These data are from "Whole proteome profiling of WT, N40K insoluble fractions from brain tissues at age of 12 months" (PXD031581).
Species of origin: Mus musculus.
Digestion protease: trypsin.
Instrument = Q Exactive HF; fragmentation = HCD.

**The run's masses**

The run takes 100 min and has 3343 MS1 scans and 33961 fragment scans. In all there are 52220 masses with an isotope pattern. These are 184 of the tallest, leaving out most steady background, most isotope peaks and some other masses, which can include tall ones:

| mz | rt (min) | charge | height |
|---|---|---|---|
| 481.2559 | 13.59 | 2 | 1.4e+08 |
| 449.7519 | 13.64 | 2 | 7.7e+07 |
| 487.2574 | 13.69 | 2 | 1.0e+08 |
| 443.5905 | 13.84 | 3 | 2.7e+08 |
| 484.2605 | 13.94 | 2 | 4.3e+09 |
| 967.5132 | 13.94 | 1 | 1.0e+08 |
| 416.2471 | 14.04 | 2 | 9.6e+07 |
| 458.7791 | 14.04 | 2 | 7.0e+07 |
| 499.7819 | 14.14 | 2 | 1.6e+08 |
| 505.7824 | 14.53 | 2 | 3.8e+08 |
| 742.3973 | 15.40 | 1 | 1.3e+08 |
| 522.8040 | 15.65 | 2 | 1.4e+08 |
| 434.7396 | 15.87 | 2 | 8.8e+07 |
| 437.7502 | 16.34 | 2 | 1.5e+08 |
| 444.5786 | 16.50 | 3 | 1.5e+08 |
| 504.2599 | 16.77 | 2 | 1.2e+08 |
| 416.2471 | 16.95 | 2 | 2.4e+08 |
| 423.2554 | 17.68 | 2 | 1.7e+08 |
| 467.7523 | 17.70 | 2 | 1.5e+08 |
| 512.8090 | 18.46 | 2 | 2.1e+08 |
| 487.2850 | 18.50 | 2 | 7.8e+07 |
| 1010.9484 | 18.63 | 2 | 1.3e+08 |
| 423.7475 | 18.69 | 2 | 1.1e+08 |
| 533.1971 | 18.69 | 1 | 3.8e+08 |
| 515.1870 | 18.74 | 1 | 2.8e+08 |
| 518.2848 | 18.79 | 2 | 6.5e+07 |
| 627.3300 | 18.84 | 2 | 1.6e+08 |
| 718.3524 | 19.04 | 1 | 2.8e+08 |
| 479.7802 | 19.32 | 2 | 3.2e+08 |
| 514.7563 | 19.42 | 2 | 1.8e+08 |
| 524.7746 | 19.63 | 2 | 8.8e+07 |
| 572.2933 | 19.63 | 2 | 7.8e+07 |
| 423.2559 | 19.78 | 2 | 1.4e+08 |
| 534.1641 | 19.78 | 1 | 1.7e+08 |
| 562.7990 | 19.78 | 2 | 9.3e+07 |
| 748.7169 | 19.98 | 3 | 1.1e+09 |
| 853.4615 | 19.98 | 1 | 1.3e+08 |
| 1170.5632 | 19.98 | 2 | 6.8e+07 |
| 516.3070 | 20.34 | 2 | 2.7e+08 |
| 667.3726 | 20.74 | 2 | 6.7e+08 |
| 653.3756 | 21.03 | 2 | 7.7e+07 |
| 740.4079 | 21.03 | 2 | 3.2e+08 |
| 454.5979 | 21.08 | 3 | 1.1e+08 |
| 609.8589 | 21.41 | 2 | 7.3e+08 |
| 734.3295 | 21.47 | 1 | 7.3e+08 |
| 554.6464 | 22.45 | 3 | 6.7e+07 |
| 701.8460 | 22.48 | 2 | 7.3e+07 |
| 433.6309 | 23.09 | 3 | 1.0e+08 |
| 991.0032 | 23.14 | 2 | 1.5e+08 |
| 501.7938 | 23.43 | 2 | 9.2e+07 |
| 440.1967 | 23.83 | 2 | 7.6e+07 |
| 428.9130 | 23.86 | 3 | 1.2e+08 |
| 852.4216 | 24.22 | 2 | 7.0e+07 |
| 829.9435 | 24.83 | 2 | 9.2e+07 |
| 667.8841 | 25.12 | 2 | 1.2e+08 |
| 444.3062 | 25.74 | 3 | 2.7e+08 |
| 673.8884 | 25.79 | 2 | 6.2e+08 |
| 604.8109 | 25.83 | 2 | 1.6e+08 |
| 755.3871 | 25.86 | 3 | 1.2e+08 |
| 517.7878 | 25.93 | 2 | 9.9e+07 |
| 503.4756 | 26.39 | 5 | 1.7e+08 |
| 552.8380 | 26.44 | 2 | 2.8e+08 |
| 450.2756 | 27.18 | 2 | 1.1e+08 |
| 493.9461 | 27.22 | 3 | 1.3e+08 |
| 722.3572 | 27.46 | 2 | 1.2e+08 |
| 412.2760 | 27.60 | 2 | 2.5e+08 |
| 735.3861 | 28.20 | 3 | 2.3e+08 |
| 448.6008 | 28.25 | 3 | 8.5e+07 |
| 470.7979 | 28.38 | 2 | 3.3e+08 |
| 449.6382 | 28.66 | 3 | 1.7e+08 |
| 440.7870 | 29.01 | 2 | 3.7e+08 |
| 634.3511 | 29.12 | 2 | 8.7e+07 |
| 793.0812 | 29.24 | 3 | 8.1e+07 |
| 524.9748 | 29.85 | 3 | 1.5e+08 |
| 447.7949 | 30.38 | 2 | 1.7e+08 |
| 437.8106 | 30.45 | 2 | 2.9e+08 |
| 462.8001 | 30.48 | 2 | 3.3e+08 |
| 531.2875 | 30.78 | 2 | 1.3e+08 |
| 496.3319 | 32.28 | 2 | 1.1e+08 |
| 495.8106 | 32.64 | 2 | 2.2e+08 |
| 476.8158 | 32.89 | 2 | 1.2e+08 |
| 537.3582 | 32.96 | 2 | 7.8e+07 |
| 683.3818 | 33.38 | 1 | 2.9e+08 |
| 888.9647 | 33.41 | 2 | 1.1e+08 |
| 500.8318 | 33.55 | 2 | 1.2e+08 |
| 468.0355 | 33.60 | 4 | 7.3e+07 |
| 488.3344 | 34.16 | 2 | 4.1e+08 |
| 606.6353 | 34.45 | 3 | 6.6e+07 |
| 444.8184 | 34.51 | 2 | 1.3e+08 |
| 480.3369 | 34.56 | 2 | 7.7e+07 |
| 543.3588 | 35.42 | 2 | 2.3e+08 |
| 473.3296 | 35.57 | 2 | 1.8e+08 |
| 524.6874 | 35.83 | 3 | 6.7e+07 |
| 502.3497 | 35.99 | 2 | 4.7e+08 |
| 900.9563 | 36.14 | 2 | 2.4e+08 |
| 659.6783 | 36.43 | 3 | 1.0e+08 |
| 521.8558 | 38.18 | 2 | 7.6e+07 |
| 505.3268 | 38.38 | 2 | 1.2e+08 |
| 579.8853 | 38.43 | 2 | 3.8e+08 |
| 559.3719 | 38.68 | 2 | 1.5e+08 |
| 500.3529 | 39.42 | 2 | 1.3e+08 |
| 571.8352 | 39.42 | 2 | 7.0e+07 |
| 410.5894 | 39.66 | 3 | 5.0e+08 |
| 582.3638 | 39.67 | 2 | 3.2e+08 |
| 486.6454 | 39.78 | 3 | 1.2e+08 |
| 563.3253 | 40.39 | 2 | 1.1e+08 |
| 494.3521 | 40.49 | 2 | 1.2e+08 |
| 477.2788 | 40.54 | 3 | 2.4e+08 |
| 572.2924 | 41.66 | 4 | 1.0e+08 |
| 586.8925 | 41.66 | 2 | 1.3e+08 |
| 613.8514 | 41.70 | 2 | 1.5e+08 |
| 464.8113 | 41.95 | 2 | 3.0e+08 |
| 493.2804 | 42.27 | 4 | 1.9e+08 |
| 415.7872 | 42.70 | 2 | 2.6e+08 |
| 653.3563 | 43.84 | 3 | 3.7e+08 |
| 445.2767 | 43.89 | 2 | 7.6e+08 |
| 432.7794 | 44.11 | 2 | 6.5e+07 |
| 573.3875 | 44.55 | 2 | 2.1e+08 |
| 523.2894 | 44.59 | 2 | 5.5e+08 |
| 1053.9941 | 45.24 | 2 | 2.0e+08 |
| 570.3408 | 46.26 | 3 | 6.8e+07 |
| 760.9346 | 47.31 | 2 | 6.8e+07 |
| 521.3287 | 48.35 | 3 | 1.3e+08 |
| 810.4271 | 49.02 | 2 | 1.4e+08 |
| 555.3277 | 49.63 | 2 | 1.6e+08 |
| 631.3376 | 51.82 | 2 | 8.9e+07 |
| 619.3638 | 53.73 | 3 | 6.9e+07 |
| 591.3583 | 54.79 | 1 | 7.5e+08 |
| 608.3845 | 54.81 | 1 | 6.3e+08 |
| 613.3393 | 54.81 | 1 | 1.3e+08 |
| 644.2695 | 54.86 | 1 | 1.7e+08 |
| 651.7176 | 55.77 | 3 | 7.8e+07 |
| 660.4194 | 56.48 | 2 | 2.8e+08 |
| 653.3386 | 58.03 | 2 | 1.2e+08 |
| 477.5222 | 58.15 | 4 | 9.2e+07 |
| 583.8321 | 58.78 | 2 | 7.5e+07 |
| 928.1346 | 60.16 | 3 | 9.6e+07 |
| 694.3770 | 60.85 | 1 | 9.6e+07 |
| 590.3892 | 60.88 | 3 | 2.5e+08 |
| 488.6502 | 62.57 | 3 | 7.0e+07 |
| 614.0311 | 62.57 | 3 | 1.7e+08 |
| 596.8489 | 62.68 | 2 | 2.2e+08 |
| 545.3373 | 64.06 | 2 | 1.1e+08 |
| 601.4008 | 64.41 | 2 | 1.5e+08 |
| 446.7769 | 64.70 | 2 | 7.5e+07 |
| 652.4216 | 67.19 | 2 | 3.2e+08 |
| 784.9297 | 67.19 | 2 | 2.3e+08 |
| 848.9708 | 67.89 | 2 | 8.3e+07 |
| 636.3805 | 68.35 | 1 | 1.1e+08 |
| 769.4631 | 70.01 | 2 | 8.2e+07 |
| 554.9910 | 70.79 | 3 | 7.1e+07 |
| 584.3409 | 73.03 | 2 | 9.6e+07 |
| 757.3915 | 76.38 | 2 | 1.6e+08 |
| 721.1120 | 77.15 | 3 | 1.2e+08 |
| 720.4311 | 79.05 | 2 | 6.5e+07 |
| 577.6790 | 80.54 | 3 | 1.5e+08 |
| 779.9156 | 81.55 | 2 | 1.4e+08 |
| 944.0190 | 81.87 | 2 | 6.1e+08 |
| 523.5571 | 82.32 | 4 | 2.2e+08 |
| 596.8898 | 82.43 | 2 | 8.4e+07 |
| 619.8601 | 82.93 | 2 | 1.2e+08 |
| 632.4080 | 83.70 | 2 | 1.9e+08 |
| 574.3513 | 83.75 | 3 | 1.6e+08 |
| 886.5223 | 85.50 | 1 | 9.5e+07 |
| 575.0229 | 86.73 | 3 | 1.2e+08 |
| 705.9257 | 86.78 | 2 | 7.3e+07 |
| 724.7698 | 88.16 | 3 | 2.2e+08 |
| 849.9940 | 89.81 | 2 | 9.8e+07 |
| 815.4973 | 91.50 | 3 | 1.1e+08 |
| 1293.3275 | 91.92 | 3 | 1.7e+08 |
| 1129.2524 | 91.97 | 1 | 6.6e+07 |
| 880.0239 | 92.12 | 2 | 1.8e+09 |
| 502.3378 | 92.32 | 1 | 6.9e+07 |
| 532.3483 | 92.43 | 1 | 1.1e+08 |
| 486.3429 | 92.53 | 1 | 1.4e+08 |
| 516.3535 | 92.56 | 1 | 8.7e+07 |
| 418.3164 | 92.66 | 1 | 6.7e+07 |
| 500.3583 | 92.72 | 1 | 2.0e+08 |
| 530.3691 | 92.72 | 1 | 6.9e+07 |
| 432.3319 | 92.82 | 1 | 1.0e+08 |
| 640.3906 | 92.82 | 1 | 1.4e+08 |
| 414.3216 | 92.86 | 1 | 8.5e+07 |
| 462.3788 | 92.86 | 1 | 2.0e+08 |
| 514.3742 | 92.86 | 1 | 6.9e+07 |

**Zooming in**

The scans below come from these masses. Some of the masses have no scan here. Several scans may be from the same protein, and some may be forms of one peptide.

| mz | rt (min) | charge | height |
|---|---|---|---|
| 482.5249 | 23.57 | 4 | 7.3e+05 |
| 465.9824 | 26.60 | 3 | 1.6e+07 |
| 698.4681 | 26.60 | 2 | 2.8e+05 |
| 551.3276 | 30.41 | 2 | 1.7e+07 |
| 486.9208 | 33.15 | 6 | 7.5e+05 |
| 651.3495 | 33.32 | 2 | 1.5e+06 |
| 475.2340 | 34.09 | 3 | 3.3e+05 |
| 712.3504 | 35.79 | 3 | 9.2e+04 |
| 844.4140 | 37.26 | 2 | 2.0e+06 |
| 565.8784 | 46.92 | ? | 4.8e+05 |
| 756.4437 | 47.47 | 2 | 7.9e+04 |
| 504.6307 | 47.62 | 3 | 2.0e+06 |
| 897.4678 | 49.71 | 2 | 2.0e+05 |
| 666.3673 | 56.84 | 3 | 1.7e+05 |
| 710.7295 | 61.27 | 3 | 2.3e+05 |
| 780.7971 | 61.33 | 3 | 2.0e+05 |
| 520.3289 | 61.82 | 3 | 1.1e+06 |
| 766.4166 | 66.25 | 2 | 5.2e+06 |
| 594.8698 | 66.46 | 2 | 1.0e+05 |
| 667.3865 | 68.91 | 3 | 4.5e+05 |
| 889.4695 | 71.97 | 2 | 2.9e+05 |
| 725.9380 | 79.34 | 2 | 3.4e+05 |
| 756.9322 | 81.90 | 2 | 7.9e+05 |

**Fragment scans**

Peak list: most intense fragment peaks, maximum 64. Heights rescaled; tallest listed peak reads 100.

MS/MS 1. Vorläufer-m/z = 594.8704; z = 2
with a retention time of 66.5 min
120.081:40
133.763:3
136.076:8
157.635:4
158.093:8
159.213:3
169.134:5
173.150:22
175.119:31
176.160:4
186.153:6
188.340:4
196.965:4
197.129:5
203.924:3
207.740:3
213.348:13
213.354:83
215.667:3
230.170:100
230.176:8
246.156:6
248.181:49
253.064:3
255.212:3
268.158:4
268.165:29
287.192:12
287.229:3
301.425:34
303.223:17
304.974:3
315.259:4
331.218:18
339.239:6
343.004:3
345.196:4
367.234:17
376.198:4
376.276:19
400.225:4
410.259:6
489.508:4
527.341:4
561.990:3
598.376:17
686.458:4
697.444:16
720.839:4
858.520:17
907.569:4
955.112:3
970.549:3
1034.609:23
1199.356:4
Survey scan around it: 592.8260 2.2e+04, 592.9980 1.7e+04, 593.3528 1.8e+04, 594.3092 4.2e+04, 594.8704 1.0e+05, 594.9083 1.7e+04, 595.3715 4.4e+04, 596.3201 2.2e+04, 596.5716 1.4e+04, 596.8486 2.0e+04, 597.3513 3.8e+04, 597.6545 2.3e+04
Ions assigned: cleaved tag 230.170; imm F 120.081; y1 175.119; int. PVA 268.165; b1 331.218; int. PVAV 367.234; b4 598.376; y8 858.520; a1 303.223; b5 697.444; y1-NH3 158.093; b2-H2O 410.259; y2 246.156; y3-NH3 376.198; b3 527.341
Possible peptides:
1) [+229.1629]-TPVAVVFAR [confident]
Source protein: Protocadherin Fat 2 (Fat2, Q5F226)

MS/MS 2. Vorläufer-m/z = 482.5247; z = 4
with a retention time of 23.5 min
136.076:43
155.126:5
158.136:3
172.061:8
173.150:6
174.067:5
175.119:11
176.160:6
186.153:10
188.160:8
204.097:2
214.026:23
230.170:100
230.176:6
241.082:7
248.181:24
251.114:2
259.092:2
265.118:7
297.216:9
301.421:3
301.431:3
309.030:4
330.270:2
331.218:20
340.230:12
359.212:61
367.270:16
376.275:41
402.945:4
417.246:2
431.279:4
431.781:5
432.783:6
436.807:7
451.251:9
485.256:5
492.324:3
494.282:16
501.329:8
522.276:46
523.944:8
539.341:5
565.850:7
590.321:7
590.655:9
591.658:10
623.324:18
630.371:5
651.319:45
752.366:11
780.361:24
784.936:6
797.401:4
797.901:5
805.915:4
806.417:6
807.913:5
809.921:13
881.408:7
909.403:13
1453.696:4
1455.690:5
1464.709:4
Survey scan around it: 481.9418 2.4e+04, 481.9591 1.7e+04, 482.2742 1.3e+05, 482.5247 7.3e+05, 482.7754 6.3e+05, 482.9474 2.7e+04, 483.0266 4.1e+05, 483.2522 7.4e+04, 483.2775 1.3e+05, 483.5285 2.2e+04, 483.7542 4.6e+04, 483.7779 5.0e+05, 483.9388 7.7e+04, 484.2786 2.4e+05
Ions assigned: cleaved tag 230.170; b1 359.212; b2 522.276; b3 651.319; imm Y 136.076; y1 376.275; b4 780.361; a1 331.218; a3 623.324; a2 494.282; y2²⁺ 367.270; b5 909.403; y4³⁺ 340.230; a4 752.366; y3³⁺ 297.216; y4-NH3²⁺ 501.329; y3-NH3²⁺ 436.807; int. EE-H2O 241.082; a5 881.408; y5-NH3²⁺ 565.850; y8²⁺ 784.936; y6-NH3²⁺ 630.371; int. EE 259.092
Possible peptides:
1) [+229.1629]-EYEEEERK[+229.1629]K[+229.1629] [confident]
Source protein: Hsp90 co-chaperone Cdc37 (Cdc37, Q61081)

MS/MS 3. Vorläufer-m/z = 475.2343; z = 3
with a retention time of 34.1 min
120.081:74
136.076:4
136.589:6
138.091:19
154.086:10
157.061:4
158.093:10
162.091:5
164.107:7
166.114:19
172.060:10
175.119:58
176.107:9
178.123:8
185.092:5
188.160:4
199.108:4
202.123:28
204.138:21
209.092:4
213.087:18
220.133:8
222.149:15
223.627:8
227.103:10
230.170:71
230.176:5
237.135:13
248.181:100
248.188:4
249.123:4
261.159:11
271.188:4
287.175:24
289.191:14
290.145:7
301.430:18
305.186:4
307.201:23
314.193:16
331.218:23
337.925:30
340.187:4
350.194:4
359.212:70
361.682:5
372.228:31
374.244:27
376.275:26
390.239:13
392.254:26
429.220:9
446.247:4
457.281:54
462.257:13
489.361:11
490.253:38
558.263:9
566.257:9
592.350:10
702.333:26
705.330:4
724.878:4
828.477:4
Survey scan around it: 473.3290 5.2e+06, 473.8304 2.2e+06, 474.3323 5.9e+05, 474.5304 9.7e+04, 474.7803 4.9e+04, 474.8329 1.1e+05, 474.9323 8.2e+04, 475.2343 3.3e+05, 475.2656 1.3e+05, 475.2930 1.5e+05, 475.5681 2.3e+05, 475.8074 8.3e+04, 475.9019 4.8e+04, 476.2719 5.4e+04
Ions assigned: imm F 120.081; cleaved tag 230.170; b1 359.212; y1 175.119; b2 490.253; b4 702.333; y2 331.218; y2²⁺ 166.114; y2-NH3 314.193; a2 462.257; y1-NH3 158.093; y4-NH3 558.263; y3-NH3 429.220; y3²⁺ 223.627; y5²⁺ 361.682; y5-NH3 705.330; y3 446.247
Possible peptides:
1) [+229.1629]-EMPDFEDRR [confident]
Source protein: Dedicator of cytokinesis protein 2 (Dock2, Q8C3J5)

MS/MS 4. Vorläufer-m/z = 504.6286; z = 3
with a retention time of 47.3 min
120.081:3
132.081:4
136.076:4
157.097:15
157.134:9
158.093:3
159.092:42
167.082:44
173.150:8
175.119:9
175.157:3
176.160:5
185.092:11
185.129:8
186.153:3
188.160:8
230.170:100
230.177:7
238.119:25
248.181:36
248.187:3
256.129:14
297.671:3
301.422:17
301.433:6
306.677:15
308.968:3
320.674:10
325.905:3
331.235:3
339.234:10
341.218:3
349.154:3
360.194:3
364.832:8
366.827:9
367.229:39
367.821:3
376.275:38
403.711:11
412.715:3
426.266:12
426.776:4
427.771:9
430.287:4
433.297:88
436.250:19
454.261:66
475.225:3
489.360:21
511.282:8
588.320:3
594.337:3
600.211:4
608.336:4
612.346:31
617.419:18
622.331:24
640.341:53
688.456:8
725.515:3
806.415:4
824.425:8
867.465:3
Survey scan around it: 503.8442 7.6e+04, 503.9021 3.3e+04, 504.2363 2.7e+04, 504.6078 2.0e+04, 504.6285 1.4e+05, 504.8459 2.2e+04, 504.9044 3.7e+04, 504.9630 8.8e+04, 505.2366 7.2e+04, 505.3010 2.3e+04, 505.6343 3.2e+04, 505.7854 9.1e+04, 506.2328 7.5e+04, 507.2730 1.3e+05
Ions assigned: cleaved tag 230.170; y2 433.297; b2 454.261; b3 640.341; int. PS-H2O 167.082; imm W 159.092; b1 367.229; y1 376.275; a3 612.346; int. PSA-H2O 238.119; b3-H2O 622.331; b2-H2O 436.250; y4 617.419; int. PS-CO 157.097; int. PSA 256.129; a2 426.266; b5-H2O²⁺ 403.711; int. PS 185.092; b3²⁺ 320.674; a1 339.234; int. AL-CO 157.134; y7-H2O²⁺ 427.771; int. AL 185.129; y5 688.456; b5 824.425; b5-H2O 806.415; b4-H2O²⁺ 360.194; b5²⁺ 412.715
Possible peptides:
1) [+229.1629]-HSWPSALAGK[+229.1629] [confident]
Source protein: Ribosome biogenesis regulatory protein homolog (Rrs1, Q9CYH6)

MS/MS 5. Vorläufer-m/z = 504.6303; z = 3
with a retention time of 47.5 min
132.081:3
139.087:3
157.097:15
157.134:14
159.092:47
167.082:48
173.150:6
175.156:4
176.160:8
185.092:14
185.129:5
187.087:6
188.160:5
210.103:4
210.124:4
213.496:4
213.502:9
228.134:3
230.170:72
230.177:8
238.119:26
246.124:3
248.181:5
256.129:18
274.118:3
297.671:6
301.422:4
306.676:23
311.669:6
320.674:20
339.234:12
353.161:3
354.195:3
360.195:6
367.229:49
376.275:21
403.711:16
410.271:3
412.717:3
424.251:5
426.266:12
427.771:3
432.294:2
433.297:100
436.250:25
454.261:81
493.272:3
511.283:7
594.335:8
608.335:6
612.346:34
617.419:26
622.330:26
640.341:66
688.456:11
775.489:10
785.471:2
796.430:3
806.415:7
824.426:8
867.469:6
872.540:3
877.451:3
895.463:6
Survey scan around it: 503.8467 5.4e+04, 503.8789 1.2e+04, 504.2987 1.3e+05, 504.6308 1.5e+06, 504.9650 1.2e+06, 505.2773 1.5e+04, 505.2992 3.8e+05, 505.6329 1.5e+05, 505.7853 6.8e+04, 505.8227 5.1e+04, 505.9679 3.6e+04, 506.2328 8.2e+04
The same precursor as scan 4 and at about the same time. Shared peaks include that scan's b3, b3²⁺, b5, b5²⁺, y1, y2, y4 and y5.
Ions assigned: y2 433.297; b2 454.261; cleaved tag 230.170; b3 640.341; b1 367.229; int. PS-H2O 167.082; imm W 159.092; a3 612.346; b3-H2O 622.330; int. PSA-H2O 238.119; y4 617.419; b2-H2O 436.250; y1 376.275; b3²⁺ 320.674; int. PSA 256.129; b5-H2O²⁺ 403.711; int. PS-CO 157.097; int. AL-CO 157.134; int. PS 185.092; a1 339.234; a2 426.266; y5 688.456; y6 775.489; b5 824.426; b5-H2O 806.415; b6 895.463; b4-H2O²⁺ 360.195; b3-H2O²⁺ 311.669; a6 867.469; int. AL 185.129; b5²⁺ 412.717; int. SW 274.118; a5 796.430; y7 872.540; b6-H2O 877.451; int. SW-CO 246.124; y7-H2O²⁺ 427.771
Possible peptides:
1) [+229.1629]-HSWPSALAGK[+229.1629] [confident]
Source protein: Ribosome biogenesis regulatory protein homolog (Rrs1, Q9CYH6)

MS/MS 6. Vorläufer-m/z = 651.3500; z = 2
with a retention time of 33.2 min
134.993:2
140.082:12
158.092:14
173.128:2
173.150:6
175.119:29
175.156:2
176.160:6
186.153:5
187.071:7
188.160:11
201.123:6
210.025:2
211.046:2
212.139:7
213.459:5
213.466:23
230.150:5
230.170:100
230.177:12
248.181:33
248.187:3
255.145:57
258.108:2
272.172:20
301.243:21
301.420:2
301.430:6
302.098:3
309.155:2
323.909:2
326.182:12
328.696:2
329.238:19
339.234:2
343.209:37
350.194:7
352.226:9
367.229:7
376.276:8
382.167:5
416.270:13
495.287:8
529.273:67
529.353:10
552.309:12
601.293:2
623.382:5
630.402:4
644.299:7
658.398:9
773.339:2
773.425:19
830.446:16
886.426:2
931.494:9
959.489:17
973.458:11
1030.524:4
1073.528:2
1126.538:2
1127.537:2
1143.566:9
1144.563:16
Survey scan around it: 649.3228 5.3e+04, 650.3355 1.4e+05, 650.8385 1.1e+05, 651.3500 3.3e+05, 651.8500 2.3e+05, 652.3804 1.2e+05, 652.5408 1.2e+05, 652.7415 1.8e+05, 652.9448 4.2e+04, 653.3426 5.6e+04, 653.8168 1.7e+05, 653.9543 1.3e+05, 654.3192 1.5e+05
Ions assigned: cleaved tag 230.170; y5 529.273; y2-NH3 255.145; y3 343.209; y1 175.119; a1 301.243; y2 272.172; b5 773.425; b1 329.238; b7 959.489; b6 830.446; y1-NH3 158.092; b2 416.270; y3-NH3 326.182; y9 973.458; b3 529.353; b4 658.398; a7 931.494; y6 644.299; int. GE 187.071; int. SL 201.123; a4 630.402; b8 1030.524; int. EN[+0.9840]G 302.098; y8 886.426; int. SL-CO 173.128; int. GEA 258.108; y7 773.339
Possible peptides:
1) [+229.1629]-VSLEN[+0.9840]GEAPR [confident]
Source protein: Brefeldin A-inhibited guanine nucleotide-exchange protein 2 (Arfgef2, A2A5R2)

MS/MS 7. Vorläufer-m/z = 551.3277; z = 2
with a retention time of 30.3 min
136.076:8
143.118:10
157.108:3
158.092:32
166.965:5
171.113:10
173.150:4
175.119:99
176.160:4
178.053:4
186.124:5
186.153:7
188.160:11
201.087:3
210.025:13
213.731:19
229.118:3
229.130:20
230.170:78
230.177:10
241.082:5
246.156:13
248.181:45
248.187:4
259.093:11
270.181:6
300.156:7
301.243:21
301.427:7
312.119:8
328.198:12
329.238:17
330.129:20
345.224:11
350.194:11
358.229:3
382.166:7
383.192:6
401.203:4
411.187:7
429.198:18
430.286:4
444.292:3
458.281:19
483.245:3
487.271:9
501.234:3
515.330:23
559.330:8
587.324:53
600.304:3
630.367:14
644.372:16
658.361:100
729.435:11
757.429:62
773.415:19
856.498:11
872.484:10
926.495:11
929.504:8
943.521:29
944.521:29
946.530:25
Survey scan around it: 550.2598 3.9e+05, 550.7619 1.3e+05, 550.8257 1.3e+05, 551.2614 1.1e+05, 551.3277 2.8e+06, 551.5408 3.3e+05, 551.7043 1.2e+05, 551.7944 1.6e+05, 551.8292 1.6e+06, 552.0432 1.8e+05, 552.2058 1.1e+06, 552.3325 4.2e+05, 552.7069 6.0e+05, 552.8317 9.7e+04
Ions assigned: b4 658.361; y1 175.119; cleaved tag 230.170; b5 757.429; b3 587.324; y1-NH3 158.092; y5 515.330; a1 301.243; y2-NH3 229.130; int. EEA 330.129; b2 458.281; y7 773.415; int. EEAV 429.198; b1 329.238; y6 644.372; a4 630.367; y2 246.156; y3-NH3 328.198; y3 345.224; a5 729.435; int. EE 259.093; b6 856.498; int. AV-CO 143.118; int. AV 171.113; a3 559.330; int. EEA-H2O 312.119; int. EAV 300.156; int. AVV 270.181; int. EE-H2O 241.082; a2 430.286; y1-H2O 157.108; y4 444.292; int. EA 201.087
Possible peptides:
1) [+229.1629]-VEEAVVAR [confident]
Source protein: Ribosome biogenesis regulatory protein homolog (Rrs1, Q9CYH6)

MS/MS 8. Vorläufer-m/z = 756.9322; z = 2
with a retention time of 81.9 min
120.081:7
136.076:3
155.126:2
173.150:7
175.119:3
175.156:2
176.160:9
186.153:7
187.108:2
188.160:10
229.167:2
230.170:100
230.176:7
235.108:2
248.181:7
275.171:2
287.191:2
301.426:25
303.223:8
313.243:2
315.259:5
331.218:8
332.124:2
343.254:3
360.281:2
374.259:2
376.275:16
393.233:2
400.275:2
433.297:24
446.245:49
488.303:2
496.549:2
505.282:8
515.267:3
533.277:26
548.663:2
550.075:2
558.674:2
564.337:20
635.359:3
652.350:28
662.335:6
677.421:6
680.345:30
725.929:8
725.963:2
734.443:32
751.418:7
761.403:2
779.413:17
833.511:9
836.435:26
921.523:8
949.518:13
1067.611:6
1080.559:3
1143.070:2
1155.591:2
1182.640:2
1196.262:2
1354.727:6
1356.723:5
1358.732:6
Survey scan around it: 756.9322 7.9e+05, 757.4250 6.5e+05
Ions assigned: cleaved tag 230.170; b2 446.245; y5 734.443; b4 680.345; a4 652.350; b3 533.277; b6 836.435; y2 433.297; y3 564.337; b5 779.413; y1 376.275; b7 949.518; y6 833.511; a7 921.523; b1 331.218; a3 505.282; a1 303.223; a5 751.418; imm F 120.081; y4 677.421; y8 1067.611; b4-H2O 662.335; b8 1080.559; b3-H2O 515.267; y9 1182.640; b5-H2O 761.403; int. SF 235.108
Possible peptides:
1) [+229.1629]-TDSFVGLMGK[+229.1629] [confident]
Source protein: Protachykinin-1 (Tac1, P41539)

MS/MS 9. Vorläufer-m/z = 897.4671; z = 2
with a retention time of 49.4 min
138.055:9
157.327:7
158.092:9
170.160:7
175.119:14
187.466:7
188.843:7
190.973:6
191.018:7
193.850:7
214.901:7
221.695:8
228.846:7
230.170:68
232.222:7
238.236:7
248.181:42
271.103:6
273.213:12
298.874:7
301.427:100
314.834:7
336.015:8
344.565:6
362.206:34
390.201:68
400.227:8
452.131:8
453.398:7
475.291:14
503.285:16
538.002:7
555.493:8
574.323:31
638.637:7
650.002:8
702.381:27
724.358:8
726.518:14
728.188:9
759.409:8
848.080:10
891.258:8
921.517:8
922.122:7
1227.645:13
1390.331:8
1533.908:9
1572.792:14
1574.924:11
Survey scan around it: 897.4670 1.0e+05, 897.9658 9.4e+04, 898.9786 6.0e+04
Ions assigned: b1 390.201; cleaved tag 230.170; a1 362.206; b3 574.323; b4 702.381; b2 503.285; a2 475.291; y1 175.119; y12-CH4SO 1227.645; y1-NH3 158.092; y7 759.409
Possible peptides:
1) [+229.1629]-C[+57.0215]IAQM[+15.9949]VSSQAANIR [probable]
Source protein: Brefeldin A-inhibited guanine nucleotide-exchange protein 2 (Arfgef2, A2A5R2)

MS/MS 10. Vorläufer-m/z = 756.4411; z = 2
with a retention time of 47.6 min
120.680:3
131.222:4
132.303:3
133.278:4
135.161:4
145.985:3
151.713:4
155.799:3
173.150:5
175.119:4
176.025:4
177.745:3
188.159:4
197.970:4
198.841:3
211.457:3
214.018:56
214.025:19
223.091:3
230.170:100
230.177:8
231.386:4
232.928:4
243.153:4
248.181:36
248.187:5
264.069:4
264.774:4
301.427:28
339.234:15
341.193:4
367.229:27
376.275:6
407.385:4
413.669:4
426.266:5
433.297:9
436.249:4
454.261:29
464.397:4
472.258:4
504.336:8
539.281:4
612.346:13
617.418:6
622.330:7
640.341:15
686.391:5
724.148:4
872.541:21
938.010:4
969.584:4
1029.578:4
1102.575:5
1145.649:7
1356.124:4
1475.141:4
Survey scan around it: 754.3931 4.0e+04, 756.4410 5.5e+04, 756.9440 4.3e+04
Same neutral mass as scan 5, at another charge and at about the same time. Recurring here: that scan's b1, b2, b3, y1, y2, y4 and y7.
Ions assigned: cleaved tag 230.170; b2 454.261; b1 367.229; y7 872.541; a1 339.234; b3 640.341; a3 612.346; y2 433.297; y3 504.336; y9 1145.649; b3-H2O 622.330; y4 617.418; y1 376.275; a2 426.266; b2-H2O 436.249
Possible peptides:
1) [+229.1629]-HSWPSALAGK[+229.1629] [confident]
Source protein: Ribosome biogenesis regulatory protein homolog (Rrs1, Q9CYH6)

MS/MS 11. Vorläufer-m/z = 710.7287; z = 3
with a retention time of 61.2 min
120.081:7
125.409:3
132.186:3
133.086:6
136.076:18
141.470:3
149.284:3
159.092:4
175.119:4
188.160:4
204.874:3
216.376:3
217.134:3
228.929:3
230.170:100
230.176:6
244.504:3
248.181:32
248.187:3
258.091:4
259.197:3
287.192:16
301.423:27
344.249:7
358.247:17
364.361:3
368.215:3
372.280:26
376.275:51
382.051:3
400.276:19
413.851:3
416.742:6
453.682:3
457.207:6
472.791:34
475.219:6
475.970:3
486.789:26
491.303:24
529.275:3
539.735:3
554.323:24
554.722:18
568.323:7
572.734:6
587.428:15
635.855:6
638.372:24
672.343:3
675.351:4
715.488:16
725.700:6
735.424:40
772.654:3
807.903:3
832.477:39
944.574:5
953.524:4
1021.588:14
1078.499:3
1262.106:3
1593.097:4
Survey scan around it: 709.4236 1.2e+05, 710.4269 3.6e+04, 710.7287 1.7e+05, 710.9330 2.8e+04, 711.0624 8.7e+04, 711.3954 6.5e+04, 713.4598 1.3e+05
Ions assigned: cleaved tag 230.170; y1 376.275; y4 735.424; y5 832.477; b4²⁺ 486.789; y2 491.303; y3 638.372; imm Y 136.076; b2²⁺ 358.247; b2 715.488; b1 587.428; imm F 120.081; b5²⁺ 568.323; int. PPFD 457.207; y5²⁺ 416.742; y4²⁺ 368.215
Possible peptides:
1) [+229.1629]-K[+229.1629]QPC[+57.0215]YYPPFDK[+229.1629] [confident]
Source protein: Phosphatidylinositol 4,5-bisphosphate 3-kinase catalytic subunit beta isoform (Pik3cb, Q8BTI9)

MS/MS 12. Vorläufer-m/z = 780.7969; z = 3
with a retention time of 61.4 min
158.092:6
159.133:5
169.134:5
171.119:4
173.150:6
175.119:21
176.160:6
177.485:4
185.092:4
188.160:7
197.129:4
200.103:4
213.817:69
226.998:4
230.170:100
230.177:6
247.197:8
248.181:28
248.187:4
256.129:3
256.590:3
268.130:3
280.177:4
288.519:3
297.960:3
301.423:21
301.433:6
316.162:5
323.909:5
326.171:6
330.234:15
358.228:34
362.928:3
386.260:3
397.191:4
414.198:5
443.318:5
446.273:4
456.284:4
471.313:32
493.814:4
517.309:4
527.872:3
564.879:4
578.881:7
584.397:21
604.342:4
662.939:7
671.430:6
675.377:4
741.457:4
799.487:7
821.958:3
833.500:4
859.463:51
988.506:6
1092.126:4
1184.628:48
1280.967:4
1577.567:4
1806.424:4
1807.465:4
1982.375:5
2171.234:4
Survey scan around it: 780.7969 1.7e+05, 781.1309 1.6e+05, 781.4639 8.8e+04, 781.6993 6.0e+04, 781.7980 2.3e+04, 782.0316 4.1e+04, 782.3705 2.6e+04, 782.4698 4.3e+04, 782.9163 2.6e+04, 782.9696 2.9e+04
Ions assigned: cleaved tag 230.170; y9 859.463; y12 1184.628; b1 358.228; b2 471.313; b3 584.397; y1 175.119; a1 330.234; b6²⁺ 578.881; b5 799.487; b4 671.430; int. PVE 326.171; y10 988.506; y1-NH3 158.092; a2 443.318; int. PSASA 414.198; int. PV-CO 169.134; y3-NH3 316.162; b9²⁺ 741.457; y5 517.309; int. PV 197.129; y7 675.377; y6 604.342; int. PS 185.092; y4 446.273; b11²⁺ 833.500; int. PSA 256.129
Possible peptides:
1) [+229.1629]-QLLSQK[+229.1629]PVEPSASAIASR [confident]
Source protein: Transcriptional-regulating factor 1 (Trerf1, Q8BXJ2)

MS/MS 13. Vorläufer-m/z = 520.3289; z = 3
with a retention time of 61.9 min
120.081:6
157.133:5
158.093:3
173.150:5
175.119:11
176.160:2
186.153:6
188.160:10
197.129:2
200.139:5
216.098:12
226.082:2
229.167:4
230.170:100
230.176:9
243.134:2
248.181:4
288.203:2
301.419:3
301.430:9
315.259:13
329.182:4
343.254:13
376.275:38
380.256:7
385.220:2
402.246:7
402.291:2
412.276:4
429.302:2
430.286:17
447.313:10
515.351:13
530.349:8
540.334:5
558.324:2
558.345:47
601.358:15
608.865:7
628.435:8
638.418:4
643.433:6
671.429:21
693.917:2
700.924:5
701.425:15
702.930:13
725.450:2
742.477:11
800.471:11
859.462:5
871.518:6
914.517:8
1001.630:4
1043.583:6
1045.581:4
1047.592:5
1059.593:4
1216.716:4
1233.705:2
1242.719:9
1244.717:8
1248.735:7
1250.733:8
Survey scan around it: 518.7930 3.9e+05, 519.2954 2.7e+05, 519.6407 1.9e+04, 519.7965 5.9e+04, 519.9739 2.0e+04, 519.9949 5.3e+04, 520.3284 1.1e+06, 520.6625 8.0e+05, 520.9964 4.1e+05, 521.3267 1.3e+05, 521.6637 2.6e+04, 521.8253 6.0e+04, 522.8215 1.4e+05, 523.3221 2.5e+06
Ions assigned: cleaved tag 230.170; b3 558.345; y1 376.275; b4 671.429; b2 430.286; a1 315.259; b1 343.254; y2-NH3 515.351; int. SQ 216.098; b5 800.471; y4-NH3 742.477; y3-NH3 628.435; a3 530.349; b6 914.517; y4²⁺ 380.256; y8²⁺ 608.865; a4 643.433; y5-NH3 871.518; b3-H2O 540.334; y8 1216.716; y6 1001.630; b2-H2O 412.276; int. SQL 329.182; a2 402.291; int. LE 243.134
Possible peptides:
1) [+229.1629]-LSQLENLRK[+229.1629] [confident]
Source protein: ATP synthase subunit s, mitochondrial (Dmac2l, Q9CRA7)

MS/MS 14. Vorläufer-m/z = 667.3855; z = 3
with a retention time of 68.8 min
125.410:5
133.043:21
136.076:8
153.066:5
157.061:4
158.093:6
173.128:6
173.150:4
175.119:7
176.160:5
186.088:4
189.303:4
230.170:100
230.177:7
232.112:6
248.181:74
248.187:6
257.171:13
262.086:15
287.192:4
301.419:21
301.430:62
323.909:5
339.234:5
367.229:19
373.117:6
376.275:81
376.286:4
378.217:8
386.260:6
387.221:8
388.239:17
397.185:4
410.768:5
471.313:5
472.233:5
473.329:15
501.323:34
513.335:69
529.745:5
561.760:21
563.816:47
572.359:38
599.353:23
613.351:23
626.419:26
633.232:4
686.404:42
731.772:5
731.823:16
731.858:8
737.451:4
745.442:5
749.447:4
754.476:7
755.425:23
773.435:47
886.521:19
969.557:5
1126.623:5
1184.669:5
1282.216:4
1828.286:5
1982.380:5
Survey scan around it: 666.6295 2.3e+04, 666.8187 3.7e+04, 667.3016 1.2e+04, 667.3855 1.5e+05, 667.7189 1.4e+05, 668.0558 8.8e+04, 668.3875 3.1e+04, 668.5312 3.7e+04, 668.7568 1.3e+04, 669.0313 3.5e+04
Ions assigned: cleaved tag 230.170; y1 376.275; y2 513.335; b6 773.435; b5 686.404; b4 572.359; b3 501.323; y3 626.419; b6-H2O 755.425; imm C(cam) 133.043; b7 886.521; b2 388.239; a3 473.329; int. TC[+57.0215] 262.086; y2²⁺ 257.171; y4 754.476; int. AN-CO 158.093; b8-H2O 969.557; a6 745.442; int. AN 186.088; y4-NH3 737.451; b1 287.192
Possible peptides:
1) [+229.1629]-GTIANSLTC[+57.0215]VQLHK[+229.1629] [confident]
Source protein: Disco interacting protein 2 homolog C (Dip2c, E9PWR4)

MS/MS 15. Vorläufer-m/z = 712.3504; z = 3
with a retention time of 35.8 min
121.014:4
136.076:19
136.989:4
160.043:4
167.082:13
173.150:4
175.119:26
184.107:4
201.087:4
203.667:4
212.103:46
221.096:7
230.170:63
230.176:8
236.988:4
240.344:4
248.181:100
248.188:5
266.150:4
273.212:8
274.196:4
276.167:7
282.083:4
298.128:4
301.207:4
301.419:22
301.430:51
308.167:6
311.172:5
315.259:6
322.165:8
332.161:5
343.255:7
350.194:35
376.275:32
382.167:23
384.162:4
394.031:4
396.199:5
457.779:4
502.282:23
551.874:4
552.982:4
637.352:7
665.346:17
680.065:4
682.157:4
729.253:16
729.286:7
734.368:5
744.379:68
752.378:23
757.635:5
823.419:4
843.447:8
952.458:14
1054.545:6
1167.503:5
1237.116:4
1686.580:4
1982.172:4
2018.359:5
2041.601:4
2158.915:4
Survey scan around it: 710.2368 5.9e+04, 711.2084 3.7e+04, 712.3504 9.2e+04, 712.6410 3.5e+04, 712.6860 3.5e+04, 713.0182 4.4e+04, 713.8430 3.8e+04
Ions assigned: y6 744.379; cleaved tag 230.170; y1 175.119; b3 502.282; b5 752.378; imm Y 136.076; b4 665.346; b7 952.458; y7 843.447; a1 273.212; a4 637.352; y2 276.167; y9 1054.545; int. PYA 332.161; int. PNV 311.172; y3-NH3 396.199; b5-H2O 734.368; b6 823.419; b1 301.207
Possible peptides:
1) [+229.1629]-ANSYSAEEPNVPYAHTR [confident]
Source protein: Transient receptor potential cation channel subfamily M member 3 (Trpm3, J9SQF3)

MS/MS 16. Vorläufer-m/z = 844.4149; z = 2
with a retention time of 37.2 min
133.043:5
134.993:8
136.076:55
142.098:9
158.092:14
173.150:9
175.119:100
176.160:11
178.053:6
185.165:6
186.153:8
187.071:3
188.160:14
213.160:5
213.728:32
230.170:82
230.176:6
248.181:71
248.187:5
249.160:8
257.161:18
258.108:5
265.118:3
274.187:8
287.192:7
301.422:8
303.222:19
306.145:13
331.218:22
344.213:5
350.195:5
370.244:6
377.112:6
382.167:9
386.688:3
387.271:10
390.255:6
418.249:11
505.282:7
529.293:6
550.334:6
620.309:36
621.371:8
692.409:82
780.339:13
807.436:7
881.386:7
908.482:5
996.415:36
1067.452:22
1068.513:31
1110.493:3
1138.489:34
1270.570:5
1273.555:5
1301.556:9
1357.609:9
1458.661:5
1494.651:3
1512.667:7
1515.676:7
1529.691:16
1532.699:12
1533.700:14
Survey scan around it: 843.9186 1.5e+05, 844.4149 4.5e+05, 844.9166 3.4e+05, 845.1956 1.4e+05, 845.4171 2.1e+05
Ions assigned: y1 175.119; y6 692.409; cleaved tag 230.170; imm Y 136.076; b7 996.415; b4 620.309; b9 1138.489; y9 1068.513; b8 1067.452; b1 331.218; a1 303.222; y2-NH3 257.161; y1-NH3 158.092; int. AAY 306.145; b5 780.339; b2 418.249; y3 387.271; y12 1357.609; b10 1301.556; y5 621.371; y2 274.187; y7 807.436; b3 505.282; b6 881.386; int. DC[+57.0215]T 377.112; int. IV-CO 185.165; y3-NH3 370.244; a2 390.255; y4 550.334; a10 1273.555; int. DAA 258.108; int. IV 213.160; imm C(cam) 133.043; y11 1270.570; y8 908.482; int. DA 187.071; a9 1110.493
Possible peptides:
1) [+229.1629]-TSSDC[+57.0215]TDAAYIVR [confident]
Source protein: Transient receptor potential cation channel subfamily M member 3 (Trpm3, J9SQF3)

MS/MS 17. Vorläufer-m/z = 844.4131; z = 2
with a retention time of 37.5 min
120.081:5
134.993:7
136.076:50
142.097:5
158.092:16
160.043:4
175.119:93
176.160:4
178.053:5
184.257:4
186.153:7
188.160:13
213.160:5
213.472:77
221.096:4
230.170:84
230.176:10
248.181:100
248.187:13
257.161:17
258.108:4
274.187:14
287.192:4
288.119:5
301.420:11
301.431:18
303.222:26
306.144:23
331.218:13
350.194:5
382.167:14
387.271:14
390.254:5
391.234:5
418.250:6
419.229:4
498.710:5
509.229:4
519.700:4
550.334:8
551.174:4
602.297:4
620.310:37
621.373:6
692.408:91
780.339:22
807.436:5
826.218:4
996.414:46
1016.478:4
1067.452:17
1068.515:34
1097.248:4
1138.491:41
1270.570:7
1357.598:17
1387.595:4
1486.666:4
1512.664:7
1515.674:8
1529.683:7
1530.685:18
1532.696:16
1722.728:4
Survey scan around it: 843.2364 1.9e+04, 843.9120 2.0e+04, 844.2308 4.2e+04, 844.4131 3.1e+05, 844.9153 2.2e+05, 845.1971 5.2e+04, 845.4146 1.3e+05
Same precursor as scan 16 and at about the same time. Recurring here: scan 16's y3, y4, y5, y6, y7, y9, y11 and y12.
Ions assigned: y1 175.119; y6 692.408; cleaved tag 230.170; imm Y 136.076; b7 996.414; b9 1138.491; b4 620.310; y9 1068.515; a1 303.222; int. AAY 306.144; b5 780.339; b8 1067.452; y2-NH3 257.161; y12 1357.598; y1-NH3 158.092; y2 274.187; y3 387.271; b1 331.218; y4 550.334; y11 1270.570; y5 621.373; b2 418.250; y7 807.436; int. IV 213.160; a2 390.254; int. TDA 288.119; b4-H2O 602.297; int. DAA 258.108; int. AAYI 419.229
Possible peptides:
1) [+229.1629]-TSSDC[+57.0215]TDAAYIVR [confident]
Source protein: Transient receptor potential cation channel subfamily M member 3 (Trpm3, J9SQF3)

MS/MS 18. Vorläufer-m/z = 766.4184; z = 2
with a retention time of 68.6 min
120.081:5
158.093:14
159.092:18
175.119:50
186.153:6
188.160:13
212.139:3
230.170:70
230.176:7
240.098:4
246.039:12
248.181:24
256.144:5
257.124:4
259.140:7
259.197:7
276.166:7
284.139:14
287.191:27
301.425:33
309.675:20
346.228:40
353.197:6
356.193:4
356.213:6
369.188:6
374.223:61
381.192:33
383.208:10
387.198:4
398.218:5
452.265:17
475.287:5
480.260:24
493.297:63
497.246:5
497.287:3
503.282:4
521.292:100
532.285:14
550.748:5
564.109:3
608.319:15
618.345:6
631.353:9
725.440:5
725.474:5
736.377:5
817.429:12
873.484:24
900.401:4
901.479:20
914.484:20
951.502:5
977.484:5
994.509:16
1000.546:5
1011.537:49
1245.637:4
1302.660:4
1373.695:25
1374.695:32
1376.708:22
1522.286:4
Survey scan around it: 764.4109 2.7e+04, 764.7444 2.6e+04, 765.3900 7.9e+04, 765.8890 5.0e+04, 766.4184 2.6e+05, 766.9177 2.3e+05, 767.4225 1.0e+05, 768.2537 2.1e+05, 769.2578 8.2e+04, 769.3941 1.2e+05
Ions assigned: b3 521.292; cleaved tag 230.170; a3 493.297; b2 374.223; y1 175.119; y8 1011.537; a2 346.228; int. PPW 381.192; b1 287.191; a6 873.484; int. PPWV 480.260; b6 901.479; y7 914.484; imm W 159.092; y8-NH3 994.509; int. PPWVQ 608.319; y4 532.285; int. PW 284.139; y1-NH3 158.093; y6 817.429; int. PWV 383.208; y5 631.353; a1 259.197; y2 276.166; y2-NH3 259.140; b4 618.345; b2-H2O 356.213; b7 1000.546; imm F 120.081; int. PPWVQQ 736.377; int. PW-CO 256.144; y10 1245.637; b3-H2O 503.282; int. VQQ 356.193; int. QQ 257.124; y3-NH3 387.198
Possible peptides:
1) [+229.1629]-GSFPPWVQQTR [confident]
Source protein: Synaptic Ras GTPase activating protein 1 homolog (rat) (Syngap1, A0A0J9YUM2)

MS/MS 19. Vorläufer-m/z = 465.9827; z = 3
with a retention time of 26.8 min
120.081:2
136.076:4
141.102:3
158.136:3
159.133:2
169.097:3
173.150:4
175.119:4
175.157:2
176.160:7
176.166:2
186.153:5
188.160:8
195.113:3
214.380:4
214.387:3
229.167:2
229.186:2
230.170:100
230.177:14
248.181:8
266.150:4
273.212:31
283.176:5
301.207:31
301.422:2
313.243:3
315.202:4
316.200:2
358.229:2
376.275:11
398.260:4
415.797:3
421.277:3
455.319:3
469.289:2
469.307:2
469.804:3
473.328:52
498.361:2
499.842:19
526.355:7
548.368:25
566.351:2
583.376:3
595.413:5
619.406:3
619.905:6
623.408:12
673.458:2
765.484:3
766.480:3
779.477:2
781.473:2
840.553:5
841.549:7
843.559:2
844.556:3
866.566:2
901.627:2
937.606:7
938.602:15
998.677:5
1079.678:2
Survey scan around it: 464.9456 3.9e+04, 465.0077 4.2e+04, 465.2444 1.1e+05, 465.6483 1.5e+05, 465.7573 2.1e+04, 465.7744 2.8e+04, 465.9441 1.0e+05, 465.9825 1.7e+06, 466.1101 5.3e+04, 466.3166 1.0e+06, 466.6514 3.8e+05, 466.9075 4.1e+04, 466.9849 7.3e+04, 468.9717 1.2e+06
Ions assigned: cleaved tag 230.170; y2 473.328; a1 273.212; b1 301.207; y6²⁺ 548.368; y5²⁺ 499.842; int. PPAK[+229.1629] 623.408; y1 376.275; int. PAK[+229.1629] 526.355; y5 998.677; int. PPA 266.150; b2 398.260; y2-H2O 455.319; y3²⁺ 415.797; b4 566.351; y4 901.627
Possible peptides:
1) [+229.1629]-APPAK[+229.1629]PK[+229.1629] [confident]
Source protein: Myelin-associated oligodendrocyte basic protein (Mobp, Q9D2P8)

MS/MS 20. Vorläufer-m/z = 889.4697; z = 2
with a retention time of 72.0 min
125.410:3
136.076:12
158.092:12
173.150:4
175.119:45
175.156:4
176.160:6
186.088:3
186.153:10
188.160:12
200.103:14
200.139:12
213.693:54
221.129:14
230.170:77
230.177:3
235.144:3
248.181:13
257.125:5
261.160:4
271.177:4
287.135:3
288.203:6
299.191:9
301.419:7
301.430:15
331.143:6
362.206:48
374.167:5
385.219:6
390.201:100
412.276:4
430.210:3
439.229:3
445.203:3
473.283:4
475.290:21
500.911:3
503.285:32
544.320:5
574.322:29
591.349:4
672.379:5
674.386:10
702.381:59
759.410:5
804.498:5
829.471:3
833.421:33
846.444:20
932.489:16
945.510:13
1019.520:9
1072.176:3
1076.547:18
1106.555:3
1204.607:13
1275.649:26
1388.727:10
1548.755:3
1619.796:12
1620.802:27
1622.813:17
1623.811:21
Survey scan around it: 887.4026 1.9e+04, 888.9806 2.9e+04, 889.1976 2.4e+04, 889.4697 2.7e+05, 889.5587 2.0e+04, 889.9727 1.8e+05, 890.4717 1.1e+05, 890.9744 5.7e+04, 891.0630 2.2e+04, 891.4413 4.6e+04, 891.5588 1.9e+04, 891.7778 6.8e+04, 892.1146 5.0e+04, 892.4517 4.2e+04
Relative to scan 9, the neutral mass is about 15.99 Da lighter. Shared peaks include that scan's b1, b2, b3, b4, y1 and y7.
Ions assigned: b1 390.201; cleaved tag 230.170; b4 702.381; a1 362.206; y1 175.119; b5 833.421; b2 503.285; b3 574.322; y12 1275.649; a2 475.290; y8 846.444; y10 1076.547; b6 932.489; int. AQ 200.103; y11 1204.607; y9 945.510; y1-NH3 158.092; a4 674.386; y13 1388.727; b7 1019.520; y2 288.203; y3-NH3 385.219; int. AQM 331.143; y5 544.320; y7 759.410; int. SSQA 374.167; y6 672.379; int. AAN 257.125; y2-NH3 271.177; y4 473.283; int. AN 186.088; b8 1106.555; int. AQMV 430.210; int. SQA 287.135
Possible peptides:
1) [+229.1629]-C[+57.0215]IAQMVSSQAANIR [confident]
Source protein: Brefeldin A-inhibited guanine nucleotide-exchange protein 2 (Arfgef2, A2A5R2)

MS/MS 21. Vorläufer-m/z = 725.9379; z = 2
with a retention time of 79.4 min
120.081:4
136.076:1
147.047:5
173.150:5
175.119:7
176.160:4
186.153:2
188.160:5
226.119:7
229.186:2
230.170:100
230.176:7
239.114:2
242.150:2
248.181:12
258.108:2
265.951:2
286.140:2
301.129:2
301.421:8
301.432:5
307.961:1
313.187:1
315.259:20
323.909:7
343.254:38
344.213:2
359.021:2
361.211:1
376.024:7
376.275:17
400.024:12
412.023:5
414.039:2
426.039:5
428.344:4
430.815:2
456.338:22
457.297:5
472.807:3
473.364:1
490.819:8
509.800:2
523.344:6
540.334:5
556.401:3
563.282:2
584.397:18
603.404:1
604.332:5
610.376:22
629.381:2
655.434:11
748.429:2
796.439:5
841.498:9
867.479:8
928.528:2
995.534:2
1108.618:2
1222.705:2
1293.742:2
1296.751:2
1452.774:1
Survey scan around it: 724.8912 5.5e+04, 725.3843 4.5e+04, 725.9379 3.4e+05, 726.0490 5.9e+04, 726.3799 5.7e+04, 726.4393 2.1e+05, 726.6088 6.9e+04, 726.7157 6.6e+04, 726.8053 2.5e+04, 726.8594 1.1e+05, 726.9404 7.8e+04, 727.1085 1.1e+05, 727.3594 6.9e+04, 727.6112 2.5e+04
Ions assigned: cleaved tag 230.170; b1 343.254; y3 610.376; b2 456.338; a1 315.259; b3 584.397; y1 376.275; b4 655.434; b6 841.498; y6 867.479; y2 523.344; y5 796.439; imm F 120.081; a2 428.344; a3 556.401; y8 1108.618; b7 928.528; int. AAD 258.108; y7 995.534; int. LQ 242.150; int. LQA 313.187
Possible peptides:
1) [+229.1629]-LLQAADSFK[+229.1629] [confident]
Source protein: Mitochondrial tRNA-specific 2-thiouridylase 1 (Trmu, Q9DAT5)

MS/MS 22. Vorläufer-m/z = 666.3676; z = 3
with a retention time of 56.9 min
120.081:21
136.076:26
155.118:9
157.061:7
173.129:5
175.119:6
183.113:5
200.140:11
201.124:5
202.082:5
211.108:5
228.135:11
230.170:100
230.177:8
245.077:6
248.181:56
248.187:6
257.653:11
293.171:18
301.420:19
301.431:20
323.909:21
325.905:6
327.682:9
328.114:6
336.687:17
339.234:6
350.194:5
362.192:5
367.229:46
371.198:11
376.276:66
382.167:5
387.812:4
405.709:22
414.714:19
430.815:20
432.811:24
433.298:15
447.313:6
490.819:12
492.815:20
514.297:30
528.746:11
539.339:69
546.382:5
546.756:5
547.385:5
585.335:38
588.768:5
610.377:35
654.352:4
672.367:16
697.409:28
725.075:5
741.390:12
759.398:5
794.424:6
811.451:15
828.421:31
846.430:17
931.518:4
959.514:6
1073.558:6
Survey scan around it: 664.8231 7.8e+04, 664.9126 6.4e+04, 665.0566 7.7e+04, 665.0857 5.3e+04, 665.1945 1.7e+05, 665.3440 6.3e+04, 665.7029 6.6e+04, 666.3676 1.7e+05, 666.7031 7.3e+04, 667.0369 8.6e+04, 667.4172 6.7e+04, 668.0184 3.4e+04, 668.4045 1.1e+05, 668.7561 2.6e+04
Ions assigned: cleaved tag 230.170; y2 539.339; y1 376.276; b1 367.229; b3 585.335; y3 610.377; b6-H2O 828.421; b2 514.297; y4 697.409; imm Y 136.076; imm F 120.081; b6-H2O²⁺ 414.714; b3²⁺ 293.171; b6 846.430; b4²⁺ 336.687; b4 672.367; y5 811.451; b5-H2O 741.390; int. LN 228.135; int. LN-CO 200.140; b2²⁺ 257.653; b5-H2O²⁺ 371.198; b4-H2O²⁺ 327.682; b7 959.514; b8 1073.558; a1 339.234; y5-NH3 794.424; int. SL 201.124; int. NS 202.082; int. SL-CO 173.129; int. SL-H2O 183.113; b5 759.398; a7 931.518; b4-H2O 654.352
Possible peptides:
1) [+229.1629]-HFASSSLNLNSAYK[+229.1629] [confident]
Source protein: Nocturnin (Noct, O35710)

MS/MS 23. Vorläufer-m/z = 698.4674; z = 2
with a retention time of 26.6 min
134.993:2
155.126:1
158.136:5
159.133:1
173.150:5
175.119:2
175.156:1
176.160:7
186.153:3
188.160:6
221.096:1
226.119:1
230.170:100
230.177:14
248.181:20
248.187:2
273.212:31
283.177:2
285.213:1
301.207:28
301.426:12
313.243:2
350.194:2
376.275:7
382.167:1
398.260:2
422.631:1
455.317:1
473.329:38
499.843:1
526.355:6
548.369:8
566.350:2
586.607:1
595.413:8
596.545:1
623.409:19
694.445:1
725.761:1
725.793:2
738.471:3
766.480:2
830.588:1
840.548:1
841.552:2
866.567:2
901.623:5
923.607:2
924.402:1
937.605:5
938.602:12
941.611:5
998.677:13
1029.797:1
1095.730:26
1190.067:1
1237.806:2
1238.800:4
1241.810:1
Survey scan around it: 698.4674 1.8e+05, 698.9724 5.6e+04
Same neutral mass as scan 19, at another charge and at about the same time. Shared peaks include scan 19's b2, b4, y1, y2, y4, y5, y5²⁺ and y6²⁺.
Ions assigned: cleaved tag 230.170; y2 473.329; a1 273.212; b1 301.207; y6 1095.730; int. PPAK[+229.1629] 623.409; y5 998.677; y6²⁺ 548.369; y1 376.275; int. PAK[+229.1629] 526.355; y4 901.623; b2 398.260; b5 923.607; b4 566.350; y5²⁺ 499.843; y3 830.588; y2-H2O 455.317
Possible peptides:
1) [+229.1629]-APPAK[+229.1629]PK[+229.1629] [confident]
Source protein: Myelin-associated oligodendrocyte basic protein (Mobp, Q9D2P8)

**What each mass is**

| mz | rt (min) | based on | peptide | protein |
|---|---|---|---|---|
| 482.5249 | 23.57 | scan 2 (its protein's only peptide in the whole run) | [+229.1629]-EYEEEERK[+229.1629]K[+229.1629] | Cdc37 (rests on one peptide) |
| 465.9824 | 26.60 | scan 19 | [+229.1629]-APPAK[+229.1629]PK[+229.1629] | Mobp |
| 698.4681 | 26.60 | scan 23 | [+229.1629]-APPAK[+229.1629]PK[+229.1629] | Mobp |
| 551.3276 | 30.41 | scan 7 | [+229.1629]-VEEAVVAR | Rrs1 |
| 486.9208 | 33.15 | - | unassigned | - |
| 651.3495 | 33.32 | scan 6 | [+229.1629]-VSLEN[+0.9840]GEAPR | Arfgef2 |
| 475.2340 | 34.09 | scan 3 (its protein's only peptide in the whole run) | [+229.1629]-EMPDFEDRR | Dock2 (rests on one peptide) |
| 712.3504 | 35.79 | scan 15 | [+229.1629]-ANSYSAEEPNVPYAHTR | Trpm3 |
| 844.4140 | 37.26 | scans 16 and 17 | [+229.1629]-TSSDC[+57.0215]TDAAYIVR | Trpm3 |
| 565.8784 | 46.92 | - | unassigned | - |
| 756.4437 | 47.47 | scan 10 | [+229.1629]-HSWPSALAGK[+229.1629] | Rrs1 |
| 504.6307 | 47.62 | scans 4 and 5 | [+229.1629]-HSWPSALAGK[+229.1629] | Rrs1 |
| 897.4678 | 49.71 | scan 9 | [+229.1629]-C[+57.0215]IAQM[+15.9949]VSSQAANIR | Arfgef2 |
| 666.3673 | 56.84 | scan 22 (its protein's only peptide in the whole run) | [+229.1629]-HFASSSLNLNSAYK[+229.1629] | Noct (rests on one peptide) |
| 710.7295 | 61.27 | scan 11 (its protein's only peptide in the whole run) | [+229.1629]-K[+229.1629]QPC[+57.0215]YYPPFDK[+229.1629] | Pik3cb (rests on one peptide) |
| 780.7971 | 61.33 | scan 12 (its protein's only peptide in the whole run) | [+229.1629]-QLLSQK[+229.1629]PVEPSASAIASR | Trerf1 (rests on one peptide) |
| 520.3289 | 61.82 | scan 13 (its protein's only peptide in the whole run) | [+229.1629]-LSQLENLRK[+229.1629] | Dmac2l (rests on one peptide) |
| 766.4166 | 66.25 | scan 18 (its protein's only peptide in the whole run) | [+229.1629]-GSFPPWVQQTR | Syngap1 (rests on one peptide) |
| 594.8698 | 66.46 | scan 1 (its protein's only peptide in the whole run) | [+229.1629]-TPVAVVFAR | Fat2 (rests on one peptide) |
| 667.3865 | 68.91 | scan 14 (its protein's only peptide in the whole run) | [+229.1629]-GTIANSLTC[+57.0215]VQLHK[+229.1629] | Dip2c (rests on one peptide) |
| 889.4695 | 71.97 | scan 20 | [+229.1629]-C[+57.0215]IAQMVSSQAANIR | Arfgef2 |
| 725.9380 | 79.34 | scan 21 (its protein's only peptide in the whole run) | [+229.1629]-LLQAADSFK[+229.1629] | Trmu (rests on one peptide) |
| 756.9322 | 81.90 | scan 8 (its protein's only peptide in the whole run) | [+229.1629]-TDSFVGLMGK[+229.1629] | Tac1 (rests on one peptide) |

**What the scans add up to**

- Scans 4, 5, 7 and 10: 2 peptides of Ribosome biogenesis regulatory protein homolog (Rrs1, Q9CYH6). These scans cover residues 84-91 and 343-352 of its 365 residues.
- Scans 6, 9 and 20: 2 peptides of Brefeldin A-inhibited guanine nucleotide-exchange protein 2 (Arfgef2, A2A5R2). These scans cover residues 263-272 and 1213-1226 of its 1792 residues.
- Scans 15, 16 and 17: 2 peptides of Transient receptor potential cation channel subfamily M member 3 (Trpm3, J9SQF3). These scans cover residues 1310-1322 and 1660-1676 of its 1732 residues.